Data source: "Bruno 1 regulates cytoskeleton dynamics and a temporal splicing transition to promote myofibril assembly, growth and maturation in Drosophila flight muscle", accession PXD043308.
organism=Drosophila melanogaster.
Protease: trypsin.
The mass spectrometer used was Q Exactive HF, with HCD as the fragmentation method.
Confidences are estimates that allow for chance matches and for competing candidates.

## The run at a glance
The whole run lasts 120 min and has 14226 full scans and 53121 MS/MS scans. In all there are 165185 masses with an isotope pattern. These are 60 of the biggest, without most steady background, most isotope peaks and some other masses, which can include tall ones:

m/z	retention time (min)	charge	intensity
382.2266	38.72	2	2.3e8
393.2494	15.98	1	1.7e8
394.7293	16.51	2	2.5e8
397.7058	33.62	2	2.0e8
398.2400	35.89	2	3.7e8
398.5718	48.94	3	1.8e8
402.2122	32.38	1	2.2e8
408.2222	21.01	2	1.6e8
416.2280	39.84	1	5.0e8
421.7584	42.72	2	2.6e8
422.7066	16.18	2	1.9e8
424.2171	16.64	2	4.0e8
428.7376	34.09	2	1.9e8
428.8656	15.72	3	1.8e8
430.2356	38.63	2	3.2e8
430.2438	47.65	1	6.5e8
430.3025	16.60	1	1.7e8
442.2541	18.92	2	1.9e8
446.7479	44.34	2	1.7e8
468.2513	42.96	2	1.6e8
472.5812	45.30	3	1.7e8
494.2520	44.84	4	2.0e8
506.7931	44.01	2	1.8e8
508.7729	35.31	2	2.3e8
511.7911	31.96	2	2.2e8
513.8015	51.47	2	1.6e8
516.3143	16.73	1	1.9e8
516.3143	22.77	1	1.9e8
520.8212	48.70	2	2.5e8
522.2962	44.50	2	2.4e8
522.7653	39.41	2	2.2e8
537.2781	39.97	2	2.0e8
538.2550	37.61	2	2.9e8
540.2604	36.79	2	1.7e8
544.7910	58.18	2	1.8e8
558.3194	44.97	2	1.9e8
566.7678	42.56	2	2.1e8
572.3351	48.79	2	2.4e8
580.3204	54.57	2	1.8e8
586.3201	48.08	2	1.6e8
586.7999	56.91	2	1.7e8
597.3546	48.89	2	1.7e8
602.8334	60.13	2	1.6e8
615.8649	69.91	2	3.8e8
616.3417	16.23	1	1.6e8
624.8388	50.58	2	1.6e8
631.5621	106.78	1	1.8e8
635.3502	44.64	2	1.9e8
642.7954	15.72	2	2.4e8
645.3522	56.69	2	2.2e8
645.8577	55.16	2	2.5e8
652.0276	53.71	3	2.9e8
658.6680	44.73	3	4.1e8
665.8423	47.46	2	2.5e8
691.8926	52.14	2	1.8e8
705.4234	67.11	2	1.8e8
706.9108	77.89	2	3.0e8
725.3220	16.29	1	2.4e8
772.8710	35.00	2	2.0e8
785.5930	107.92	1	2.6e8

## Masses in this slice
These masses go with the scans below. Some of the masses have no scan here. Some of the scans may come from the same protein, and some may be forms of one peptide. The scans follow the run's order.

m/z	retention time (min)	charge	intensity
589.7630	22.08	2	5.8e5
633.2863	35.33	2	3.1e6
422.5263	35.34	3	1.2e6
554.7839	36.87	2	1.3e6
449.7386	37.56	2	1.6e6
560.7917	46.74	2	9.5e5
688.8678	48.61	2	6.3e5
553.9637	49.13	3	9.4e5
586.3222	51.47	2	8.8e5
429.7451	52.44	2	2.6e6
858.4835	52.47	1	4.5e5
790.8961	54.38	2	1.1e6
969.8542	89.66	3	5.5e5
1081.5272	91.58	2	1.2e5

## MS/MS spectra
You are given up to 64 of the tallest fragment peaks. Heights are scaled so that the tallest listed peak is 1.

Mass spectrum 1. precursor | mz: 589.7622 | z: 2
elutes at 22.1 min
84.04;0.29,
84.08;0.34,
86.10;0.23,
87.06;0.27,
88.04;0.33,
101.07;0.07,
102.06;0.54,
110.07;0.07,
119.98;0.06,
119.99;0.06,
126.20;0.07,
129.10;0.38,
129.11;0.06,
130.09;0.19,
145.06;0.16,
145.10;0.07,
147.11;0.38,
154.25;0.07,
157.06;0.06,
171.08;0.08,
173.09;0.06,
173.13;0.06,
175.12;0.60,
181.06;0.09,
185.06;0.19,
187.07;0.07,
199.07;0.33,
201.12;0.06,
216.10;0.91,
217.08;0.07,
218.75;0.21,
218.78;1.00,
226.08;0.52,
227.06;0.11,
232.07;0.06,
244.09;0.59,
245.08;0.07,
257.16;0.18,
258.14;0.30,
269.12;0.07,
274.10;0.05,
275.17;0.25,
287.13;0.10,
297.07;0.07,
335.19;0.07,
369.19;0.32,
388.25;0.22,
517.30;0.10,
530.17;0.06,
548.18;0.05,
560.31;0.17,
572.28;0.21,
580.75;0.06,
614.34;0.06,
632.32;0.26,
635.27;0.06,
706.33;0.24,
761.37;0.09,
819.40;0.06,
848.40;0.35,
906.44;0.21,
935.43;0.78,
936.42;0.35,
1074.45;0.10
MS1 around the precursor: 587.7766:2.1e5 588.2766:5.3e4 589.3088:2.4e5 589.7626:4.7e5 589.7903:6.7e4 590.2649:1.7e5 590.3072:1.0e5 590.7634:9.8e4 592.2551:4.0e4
Annotated peaks: imm E-H2O at 84.04, imm K-NH3 at 84.08, imm L/I at 86.10, a1 at 87.06, imm D at 88.04, imm Q at 101.07, imm E at 102.06, y1-H2O at 129.10, y1-NH3 at 130.09, y1 at 147.11, internal ES-H2O at 199.07, a2 at 216.10, internal ES at 217.08, b2-H2O at 226.08, b2-NH3 at 227.06, b2 at 244.09, internal ED at 245.08, y2-H2O at 257.16, y2-NH3 at 258.14, y2 at 275.17, y3 at 388.25, y4 at 517.30, b5-NH3 at 530.17, precursor-H2O 2+ at 580.75, y5 at 632.32, y6 at 761.37, y7 at 848.40, y8 at 935.43
Potential peptides:
1) NESSEDEIQK 0.99
From: Complex III assembly factor LYRM7 (A2VES4)

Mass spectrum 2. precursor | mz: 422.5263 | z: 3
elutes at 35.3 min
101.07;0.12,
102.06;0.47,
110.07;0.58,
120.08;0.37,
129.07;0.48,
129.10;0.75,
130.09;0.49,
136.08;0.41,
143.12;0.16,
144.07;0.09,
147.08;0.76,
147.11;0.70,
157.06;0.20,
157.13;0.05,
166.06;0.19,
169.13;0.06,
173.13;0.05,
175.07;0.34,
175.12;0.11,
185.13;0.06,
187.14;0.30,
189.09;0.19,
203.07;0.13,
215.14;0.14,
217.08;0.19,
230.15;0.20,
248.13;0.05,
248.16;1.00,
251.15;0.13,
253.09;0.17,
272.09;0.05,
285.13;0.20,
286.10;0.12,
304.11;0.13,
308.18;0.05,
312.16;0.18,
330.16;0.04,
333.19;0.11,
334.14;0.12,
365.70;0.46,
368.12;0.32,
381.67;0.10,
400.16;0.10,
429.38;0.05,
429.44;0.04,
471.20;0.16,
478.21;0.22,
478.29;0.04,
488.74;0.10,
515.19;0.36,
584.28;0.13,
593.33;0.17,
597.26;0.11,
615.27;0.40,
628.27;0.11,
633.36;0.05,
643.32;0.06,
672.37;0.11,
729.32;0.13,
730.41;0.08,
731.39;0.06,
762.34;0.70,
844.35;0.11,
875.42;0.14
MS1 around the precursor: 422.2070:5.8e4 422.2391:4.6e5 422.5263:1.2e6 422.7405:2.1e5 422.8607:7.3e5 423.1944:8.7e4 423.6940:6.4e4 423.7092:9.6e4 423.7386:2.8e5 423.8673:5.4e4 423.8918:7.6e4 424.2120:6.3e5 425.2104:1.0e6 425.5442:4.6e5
Annotated peaks: imm H at 110.07, imm F at 120.08, y1-H2O at 129.10, y1-NH3 at 130.09, a2 at 147.08, y1 at 147.11, b2-H2O at 157.06, b2 at 175.07, internal TI-CO at 187.14, internal DT-CO at 189.09, internal SD at 203.07, internal TI at 215.14, internal DT at 217.08, y2-H2O at 230.15, y2 at 248.16, internal HD at 253.09, b3-H2O at 272.09, internal FH at 285.13, internal SDT-H2O at 286.10, internal SDT at 304.11, internal DTI-H2O at 312.16, internal DTI at 330.16, internal HDD at 368.12, y6 2+ at 381.67, internal FHD at 400.16, y4 at 478.21, y8 2+ at 488.74, internal FHDD at 515.19, y5-H2O at 597.26, y5 at 615.27, y6 at 762.34, y7 at 875.42
Potential peptides:
1) SSDTIFHDDTK 0.99
From: Small ribosomal subunit protein uS7m (mRpS7, Q9VKX4)

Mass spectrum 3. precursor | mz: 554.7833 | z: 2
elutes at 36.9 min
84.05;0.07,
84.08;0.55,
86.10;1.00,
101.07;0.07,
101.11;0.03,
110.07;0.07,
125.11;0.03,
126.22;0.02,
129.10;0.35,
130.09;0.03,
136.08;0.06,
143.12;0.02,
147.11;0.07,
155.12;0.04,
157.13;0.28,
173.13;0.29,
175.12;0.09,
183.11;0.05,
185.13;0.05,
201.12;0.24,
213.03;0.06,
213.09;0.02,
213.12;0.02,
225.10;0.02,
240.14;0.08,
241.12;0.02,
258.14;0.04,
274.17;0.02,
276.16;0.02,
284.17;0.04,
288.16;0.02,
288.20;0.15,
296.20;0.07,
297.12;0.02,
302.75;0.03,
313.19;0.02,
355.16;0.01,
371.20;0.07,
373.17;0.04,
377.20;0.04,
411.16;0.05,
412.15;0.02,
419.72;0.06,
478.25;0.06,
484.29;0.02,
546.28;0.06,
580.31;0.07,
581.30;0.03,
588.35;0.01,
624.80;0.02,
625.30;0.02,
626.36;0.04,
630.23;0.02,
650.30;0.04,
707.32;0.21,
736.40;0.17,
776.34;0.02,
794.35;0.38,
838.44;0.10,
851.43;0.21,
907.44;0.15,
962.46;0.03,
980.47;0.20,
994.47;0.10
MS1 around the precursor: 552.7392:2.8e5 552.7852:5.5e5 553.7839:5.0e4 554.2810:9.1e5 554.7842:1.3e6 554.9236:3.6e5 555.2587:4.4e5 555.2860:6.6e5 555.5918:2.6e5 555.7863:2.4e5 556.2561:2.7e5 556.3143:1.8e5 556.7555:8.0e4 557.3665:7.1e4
Annotated peaks: imm E-H2O at 84.05, imm K-NH3 at 84.08, imm L/I at 86.10, a1 at 101.11, imm Y at 136.08, y1 at 175.12, b2-H2O at 240.14, b2-NH3 at 241.12, b2 at 258.14, y2 at 288.20, b3-H2O at 355.16, b3 at 373.17, precursor-NH3 2+ at 546.28, y4 at 580.31, y6 at 736.40, y7 at 851.43, y8-H2O at 962.46, y8 at 980.47
Potential peptides:
1) KEDGVYELR 0.95
From: Complex III assembly factor LYRM7 (A2VES4)
Likely co-fragmented peptide: LSLSGGDTTEK, charge 2, m/z 554.28; its peaks: y1 at 147.11, b2 at 201.12, y2 at 276.16, y3 at 377.20, y4 at 478.25, y6 at 650.30, y7 at 707.32, y8 at 794.35, y9 at 907.44, y10 at 994.47

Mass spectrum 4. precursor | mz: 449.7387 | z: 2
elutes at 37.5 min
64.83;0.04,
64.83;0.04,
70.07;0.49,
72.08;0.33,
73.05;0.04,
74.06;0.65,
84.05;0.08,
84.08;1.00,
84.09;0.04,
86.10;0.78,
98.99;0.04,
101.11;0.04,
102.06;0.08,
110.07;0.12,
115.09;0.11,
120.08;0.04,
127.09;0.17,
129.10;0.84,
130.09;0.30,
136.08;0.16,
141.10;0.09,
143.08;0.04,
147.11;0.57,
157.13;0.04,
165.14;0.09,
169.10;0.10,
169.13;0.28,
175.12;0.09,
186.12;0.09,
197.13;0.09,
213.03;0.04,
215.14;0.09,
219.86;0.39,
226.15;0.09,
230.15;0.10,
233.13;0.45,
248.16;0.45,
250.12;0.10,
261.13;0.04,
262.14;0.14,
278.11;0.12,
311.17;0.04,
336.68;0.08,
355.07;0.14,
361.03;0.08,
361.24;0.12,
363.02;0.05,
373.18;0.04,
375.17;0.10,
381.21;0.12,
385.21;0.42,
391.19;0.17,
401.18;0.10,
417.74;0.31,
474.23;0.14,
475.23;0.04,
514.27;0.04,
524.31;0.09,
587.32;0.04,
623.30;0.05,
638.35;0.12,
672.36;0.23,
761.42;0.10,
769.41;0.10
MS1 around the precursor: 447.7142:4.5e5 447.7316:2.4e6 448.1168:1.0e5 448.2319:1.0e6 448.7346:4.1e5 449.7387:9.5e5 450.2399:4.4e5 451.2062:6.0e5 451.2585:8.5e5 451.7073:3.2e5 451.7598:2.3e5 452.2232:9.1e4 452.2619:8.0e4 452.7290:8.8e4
Annotated peaks: imm T at 74.06, imm K-NH3 at 84.08, imm L/I at 86.10, imm K at 101.11, y1-H2O at 129.10, y1-NH3 at 130.09, imm Y at 136.08, y1 at 147.11, b2-CH4SO at 197.13, y2-H2O at 230.15, a2 at 233.13, y2 at 248.16, b2 at 261.13, b3-CH4SO at 311.17, y3 at 361.24, b3 at 375.17, precursor-CH4SO 2+ at 417.74, b4-CH4SO at 474.23, y4 at 524.31, b5-CH4SO at 587.32, y5 at 638.35
Potential peptides:
1) M[Oxidation]INYITK 0.99
From: Small ribosomal subunit protein uS7m (mRpS7, Q9VKX4)

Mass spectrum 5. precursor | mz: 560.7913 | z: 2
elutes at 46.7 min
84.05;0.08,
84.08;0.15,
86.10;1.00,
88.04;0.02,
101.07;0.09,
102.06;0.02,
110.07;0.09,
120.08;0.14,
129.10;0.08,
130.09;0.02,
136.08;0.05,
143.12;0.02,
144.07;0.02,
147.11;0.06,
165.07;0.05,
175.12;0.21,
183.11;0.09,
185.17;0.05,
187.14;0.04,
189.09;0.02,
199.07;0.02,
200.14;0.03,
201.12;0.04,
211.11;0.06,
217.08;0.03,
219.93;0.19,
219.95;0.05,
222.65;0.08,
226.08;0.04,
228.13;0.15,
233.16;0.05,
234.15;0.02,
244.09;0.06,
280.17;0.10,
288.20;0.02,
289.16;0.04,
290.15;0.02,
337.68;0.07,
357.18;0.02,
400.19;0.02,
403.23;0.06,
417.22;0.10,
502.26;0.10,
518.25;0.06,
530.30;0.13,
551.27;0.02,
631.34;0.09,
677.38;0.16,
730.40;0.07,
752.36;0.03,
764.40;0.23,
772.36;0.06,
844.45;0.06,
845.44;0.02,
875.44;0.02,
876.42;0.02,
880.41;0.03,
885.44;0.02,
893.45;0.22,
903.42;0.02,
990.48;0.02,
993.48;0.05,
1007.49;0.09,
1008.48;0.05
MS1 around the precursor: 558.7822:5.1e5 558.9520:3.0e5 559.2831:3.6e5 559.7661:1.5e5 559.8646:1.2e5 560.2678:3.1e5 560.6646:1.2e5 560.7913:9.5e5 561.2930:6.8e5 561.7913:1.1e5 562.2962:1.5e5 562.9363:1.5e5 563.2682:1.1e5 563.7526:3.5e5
Annotated peaks: imm E-H2O at 84.05, imm L/I at 86.10, imm Q at 101.07, imm E at 102.06, imm F at 120.08, y1 at 175.12, internal ES-CO at 189.09, internal ES-H2O at 199.07, a2 at 200.14, b2-NH3 at 211.11, internal ES at 217.08, internal NE-H2O at 226.08, b2 at 228.13, internal NE at 244.09, y2 at 289.16, b3 at 357.18, y3-NH3 at 400.19, y3 at 417.22, y4 at 530.30, y5 at 677.38, y6 at 764.40, y7-H2O at 875.44, y7-NH3 at 876.42, y7 at 893.45, y8 at 1007.49
Potential peptides:
1) INESFLQNR 0.99
From: Complex III assembly factor LYRM7 (A2VES4)

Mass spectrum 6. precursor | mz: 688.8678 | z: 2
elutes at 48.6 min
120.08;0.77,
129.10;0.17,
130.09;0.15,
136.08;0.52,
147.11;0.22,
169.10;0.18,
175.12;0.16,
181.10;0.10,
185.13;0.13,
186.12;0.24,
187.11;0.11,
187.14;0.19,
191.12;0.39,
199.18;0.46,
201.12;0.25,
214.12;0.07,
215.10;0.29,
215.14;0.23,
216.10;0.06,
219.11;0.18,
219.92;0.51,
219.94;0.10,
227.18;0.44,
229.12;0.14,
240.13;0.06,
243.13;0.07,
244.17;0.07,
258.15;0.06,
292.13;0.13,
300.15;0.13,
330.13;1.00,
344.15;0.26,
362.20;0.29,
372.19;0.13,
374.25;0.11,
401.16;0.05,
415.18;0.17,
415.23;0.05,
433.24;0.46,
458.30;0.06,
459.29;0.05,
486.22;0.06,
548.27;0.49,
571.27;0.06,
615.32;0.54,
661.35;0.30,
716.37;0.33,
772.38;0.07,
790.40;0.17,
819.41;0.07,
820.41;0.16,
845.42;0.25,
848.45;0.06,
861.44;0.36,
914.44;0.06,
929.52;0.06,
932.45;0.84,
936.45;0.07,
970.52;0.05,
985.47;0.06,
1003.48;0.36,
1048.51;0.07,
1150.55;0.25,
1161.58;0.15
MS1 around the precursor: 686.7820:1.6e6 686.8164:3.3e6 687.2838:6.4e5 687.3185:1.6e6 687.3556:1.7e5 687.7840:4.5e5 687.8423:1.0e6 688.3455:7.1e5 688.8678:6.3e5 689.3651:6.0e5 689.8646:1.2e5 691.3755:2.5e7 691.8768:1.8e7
Annotated peaks: imm F at 120.08, y1 at 175.12, a2 at 199.18, b2 at 227.18, b3 at 374.25, internal SETP at 415.18, y5 at 615.32, b6 at 661.35, y6 at 716.37, y7 at 845.42, y8-H2O at 914.44, y8 at 932.45, y9-H2O at 985.47, y9 at 1003.48, y10 at 1150.55
Potential peptides:
1) LLFASETPSQQR 0.90
From: BcDNA.GH07066 (mino, Q9Y137)

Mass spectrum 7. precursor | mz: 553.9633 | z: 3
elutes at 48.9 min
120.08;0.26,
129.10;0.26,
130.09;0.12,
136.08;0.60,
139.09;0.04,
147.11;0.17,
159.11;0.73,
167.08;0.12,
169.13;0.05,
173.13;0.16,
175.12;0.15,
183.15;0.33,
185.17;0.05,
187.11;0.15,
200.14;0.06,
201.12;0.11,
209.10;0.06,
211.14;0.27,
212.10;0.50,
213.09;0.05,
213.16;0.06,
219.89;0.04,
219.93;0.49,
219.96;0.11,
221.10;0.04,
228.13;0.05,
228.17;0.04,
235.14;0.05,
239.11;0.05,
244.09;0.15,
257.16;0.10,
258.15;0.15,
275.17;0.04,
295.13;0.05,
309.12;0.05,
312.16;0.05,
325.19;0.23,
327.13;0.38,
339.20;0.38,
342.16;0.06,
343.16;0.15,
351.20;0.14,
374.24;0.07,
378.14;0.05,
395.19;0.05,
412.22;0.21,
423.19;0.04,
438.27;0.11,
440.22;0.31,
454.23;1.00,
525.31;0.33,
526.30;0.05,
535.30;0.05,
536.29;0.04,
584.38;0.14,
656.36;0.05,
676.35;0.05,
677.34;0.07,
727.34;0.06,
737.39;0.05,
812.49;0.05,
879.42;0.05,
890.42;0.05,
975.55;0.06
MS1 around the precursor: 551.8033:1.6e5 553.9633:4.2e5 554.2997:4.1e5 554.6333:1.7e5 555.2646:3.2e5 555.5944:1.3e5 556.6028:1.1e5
Annotated peaks: y1-H2O at 129.10, y1-NH3 at 130.09, imm Y at 136.08, y1 at 147.11, a2 at 159.11, b2 at 187.11, y2-H2O at 257.16, y2-NH3 at 258.15, y2 at 275.17, y3 at 374.24, internal PIVQ at 438.27, y5 at 584.38, internal PTHYVE at 727.34, y12 2+ at 737.39, y7 at 812.49, y8 at 975.55
Potential peptides:
1) SVYPTHYVEPIVQK 0.95
From: Small ribosomal subunit protein uS7m (mRpS7, Q9VKX4)

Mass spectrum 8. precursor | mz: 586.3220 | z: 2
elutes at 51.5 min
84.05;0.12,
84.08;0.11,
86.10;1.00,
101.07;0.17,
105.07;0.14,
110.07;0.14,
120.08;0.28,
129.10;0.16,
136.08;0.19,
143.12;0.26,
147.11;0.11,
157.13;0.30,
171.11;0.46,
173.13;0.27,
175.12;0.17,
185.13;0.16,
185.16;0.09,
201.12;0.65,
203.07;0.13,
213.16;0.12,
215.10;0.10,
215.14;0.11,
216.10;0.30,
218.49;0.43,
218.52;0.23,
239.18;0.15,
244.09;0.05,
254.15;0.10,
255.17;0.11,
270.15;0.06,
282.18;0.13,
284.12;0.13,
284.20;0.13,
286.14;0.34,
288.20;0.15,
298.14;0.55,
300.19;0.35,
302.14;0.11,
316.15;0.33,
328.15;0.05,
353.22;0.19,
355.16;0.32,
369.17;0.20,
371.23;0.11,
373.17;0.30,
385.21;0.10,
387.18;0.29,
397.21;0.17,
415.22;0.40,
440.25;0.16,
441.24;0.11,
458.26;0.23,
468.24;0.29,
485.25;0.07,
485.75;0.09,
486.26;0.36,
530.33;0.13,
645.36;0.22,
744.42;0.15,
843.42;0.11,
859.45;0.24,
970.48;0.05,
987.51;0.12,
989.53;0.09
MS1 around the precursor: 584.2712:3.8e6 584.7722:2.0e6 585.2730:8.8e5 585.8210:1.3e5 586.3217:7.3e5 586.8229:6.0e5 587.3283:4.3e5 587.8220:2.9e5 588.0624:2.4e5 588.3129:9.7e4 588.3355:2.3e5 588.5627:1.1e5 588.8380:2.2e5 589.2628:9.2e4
Annotated peaks: imm E-H2O at 84.05, imm L/I at 86.10, imm Q at 101.07, a2 at 157.13, y1 at 175.12, b2 at 185.13, y2 at 288.20, y8-H2O 2+ at 485.25, y4 at 530.33, y5 at 645.36, y6 at 744.42, y7 at 859.45, y8-NH3 at 970.48, y8 at 987.51
Potential peptides:
1) LAQDVDLELR 0.99
From: Complex III assembly factor LYRM7 (A2VES4)

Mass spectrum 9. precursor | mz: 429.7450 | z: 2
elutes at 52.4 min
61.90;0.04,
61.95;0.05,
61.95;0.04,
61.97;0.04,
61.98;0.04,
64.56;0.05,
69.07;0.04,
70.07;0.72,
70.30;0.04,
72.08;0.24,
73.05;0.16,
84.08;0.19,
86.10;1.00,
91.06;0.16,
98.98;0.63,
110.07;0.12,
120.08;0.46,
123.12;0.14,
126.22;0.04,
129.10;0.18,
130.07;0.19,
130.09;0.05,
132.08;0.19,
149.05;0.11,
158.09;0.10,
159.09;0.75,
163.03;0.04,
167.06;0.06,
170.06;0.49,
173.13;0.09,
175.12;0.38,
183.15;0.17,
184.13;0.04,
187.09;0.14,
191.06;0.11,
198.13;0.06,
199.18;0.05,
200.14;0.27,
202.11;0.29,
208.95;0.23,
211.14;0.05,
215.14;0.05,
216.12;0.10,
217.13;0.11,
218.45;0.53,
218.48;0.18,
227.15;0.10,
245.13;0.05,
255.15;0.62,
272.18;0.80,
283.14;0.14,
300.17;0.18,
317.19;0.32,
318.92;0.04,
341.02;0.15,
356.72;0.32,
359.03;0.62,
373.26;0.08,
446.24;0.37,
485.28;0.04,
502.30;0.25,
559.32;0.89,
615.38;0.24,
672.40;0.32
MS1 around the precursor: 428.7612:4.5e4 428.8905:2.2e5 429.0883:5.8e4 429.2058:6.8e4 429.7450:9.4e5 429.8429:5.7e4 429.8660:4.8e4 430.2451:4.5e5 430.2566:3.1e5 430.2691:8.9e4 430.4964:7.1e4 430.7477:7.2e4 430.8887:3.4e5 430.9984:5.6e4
Annotated peaks: imm L/I at 86.10, y1-NH3 at 158.09, imm W at 159.09, y1 at 175.12, a2 at 272.18, b2 at 300.17, y3 at 317.19, y4 at 446.24, y5 at 559.32, y6 at 672.40
Potential peptides:
1) WLLEAAR 0.99
From: Small ribosomal subunit protein uS7m (mRpS7, Q9VKX4)

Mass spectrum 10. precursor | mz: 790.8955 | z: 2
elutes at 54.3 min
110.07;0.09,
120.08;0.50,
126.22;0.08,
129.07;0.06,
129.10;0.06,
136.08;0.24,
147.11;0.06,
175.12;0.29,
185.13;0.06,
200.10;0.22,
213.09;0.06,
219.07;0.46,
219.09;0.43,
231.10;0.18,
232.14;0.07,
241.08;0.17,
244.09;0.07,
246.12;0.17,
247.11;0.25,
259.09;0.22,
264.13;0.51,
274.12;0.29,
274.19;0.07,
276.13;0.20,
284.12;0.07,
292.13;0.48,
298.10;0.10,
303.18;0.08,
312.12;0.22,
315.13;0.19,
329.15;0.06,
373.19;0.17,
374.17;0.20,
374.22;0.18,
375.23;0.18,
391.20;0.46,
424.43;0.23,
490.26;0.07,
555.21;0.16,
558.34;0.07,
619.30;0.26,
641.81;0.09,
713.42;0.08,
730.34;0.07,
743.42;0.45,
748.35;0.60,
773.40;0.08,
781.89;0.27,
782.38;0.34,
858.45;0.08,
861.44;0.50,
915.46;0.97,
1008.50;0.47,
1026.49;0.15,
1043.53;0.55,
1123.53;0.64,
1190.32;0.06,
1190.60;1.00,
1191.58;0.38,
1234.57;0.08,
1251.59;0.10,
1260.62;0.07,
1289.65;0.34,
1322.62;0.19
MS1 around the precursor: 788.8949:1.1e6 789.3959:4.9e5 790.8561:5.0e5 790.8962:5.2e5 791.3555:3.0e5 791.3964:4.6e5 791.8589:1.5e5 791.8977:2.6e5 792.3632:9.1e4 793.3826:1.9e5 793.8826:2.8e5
Annotated peaks: imm F at 120.08, internal AG at 129.07, imm Y at 136.08, y1 at 175.12, internal AL at 185.13, internal AAG at 200.10, y2 at 232.14, internal GDA at 244.09, a2 at 264.13, b2-H2O at 274.12, internal FQ at 276.13, b2 at 292.13, y3 at 303.18, b3-H2O at 373.19, b3-NH3 at 374.17, y4 at 374.22, b3 at 391.20, y6 at 558.34, y8 at 743.42, precursor-H2O 2+ at 781.89, precursor-NH3 2+ at 782.38, y9 at 858.45, y10 at 915.46, y11-NH3 at 1026.49, y11 at 1043.53, y12 at 1190.60, b12-H2O at 1260.62, y13 at 1289.65
Potential peptides:
1) QYVFQGDANALAAGR 0.99
From: Complex III assembly factor LYRM7 (A2VES4)
Likely co-fragmented peptide: EEAQDFLEEDTVR, charge 2, m/z 790.86; its peaks: b2 at 259.09, y2 at 274.19, y3 at 375.23, y4 at 490.26, y5 at 619.30, y6 at 748.35, y7 at 861.44, y8 at 1008.50, y9 at 1123.53, y10 at 1251.59

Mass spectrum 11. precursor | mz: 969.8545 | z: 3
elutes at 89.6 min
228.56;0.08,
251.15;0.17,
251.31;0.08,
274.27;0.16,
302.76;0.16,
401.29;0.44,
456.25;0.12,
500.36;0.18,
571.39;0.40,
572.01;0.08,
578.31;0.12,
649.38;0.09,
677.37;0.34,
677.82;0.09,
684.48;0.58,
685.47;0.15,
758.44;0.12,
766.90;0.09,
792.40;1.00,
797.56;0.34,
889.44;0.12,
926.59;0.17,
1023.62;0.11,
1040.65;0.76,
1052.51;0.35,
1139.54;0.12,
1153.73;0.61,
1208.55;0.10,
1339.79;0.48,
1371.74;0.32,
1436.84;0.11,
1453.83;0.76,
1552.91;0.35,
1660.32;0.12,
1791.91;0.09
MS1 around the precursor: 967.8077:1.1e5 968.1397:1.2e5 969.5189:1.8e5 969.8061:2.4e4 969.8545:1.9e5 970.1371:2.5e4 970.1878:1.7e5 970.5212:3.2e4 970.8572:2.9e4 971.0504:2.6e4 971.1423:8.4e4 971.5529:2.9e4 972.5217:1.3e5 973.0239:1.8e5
Annotated peaks: none
Potential peptides: no reliable match

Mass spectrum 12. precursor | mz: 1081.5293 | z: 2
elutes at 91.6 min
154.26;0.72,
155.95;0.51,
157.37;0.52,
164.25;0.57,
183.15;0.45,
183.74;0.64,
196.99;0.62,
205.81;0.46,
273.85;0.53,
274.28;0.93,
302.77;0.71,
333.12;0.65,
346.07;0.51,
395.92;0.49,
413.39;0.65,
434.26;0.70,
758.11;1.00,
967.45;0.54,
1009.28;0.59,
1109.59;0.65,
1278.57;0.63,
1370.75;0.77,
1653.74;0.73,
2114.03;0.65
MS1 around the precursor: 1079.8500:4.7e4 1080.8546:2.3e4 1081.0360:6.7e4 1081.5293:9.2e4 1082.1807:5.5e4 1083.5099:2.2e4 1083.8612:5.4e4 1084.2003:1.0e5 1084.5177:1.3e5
Annotated peaks: b3 at 333.12, y4 at 434.26, y10 at 1109.59
Potential peptides:
1) NSMLESEFISFVINDLSSK at M+2 0.55
2) something unlisted 0.45
From: BcDNA.GH07066 (mino, Q9Y137), if the peptide is right

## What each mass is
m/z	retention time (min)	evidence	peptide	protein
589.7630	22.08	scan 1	NESSEDEIQK	Complex III assembly factor LYRM7 (A2VES4)
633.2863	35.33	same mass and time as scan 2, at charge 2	SSDTIFHDDTK	mRpS7
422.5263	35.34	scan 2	SSDTIFHDDTK	mRpS7
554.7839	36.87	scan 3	KEDGVYELR	Complex III assembly factor LYRM7 (A2VES4)
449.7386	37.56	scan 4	M[Oxidation]INYITK	mRpS7
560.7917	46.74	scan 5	INESFLQNR	Complex III assembly factor LYRM7 (A2VES4)
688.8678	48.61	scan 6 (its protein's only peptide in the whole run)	LLFASETPSQQR	mino (rests on one peptide)
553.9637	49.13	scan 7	SVYPTHYVEPIVQK	mRpS7
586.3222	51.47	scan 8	LAQDVDLELR	Complex III assembly factor LYRM7 (A2VES4)
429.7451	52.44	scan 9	WLLEAAR	mRpS7
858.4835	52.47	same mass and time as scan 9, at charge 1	WLLEAAR	mRpS7
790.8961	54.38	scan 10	QYVFQGDANALAAGR	Complex III assembly factor LYRM7 (A2VES4)
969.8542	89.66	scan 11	no label	-
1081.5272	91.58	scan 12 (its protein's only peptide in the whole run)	NSMLESEFISFVINDLSSK at M+2 (uncertain)	mino, if the peptide is right (rests on one peptide)

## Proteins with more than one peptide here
- Scans 1, 3, 5, 8 and 10: 5 peptides of Complex III assembly factor LYRM7 (A2VES4). These scans cover residues 21-35, 38-56, 60-69 and 78-86 of its 138 residues.
- Scans 2, 4, 7 and 9: 4 peptides of Small ribosomal subunit protein uS7m (mRpS7, Q9VKX4). These scans cover residues 21-34, 59-69, 72-78 and 163-169 of its 218 residues.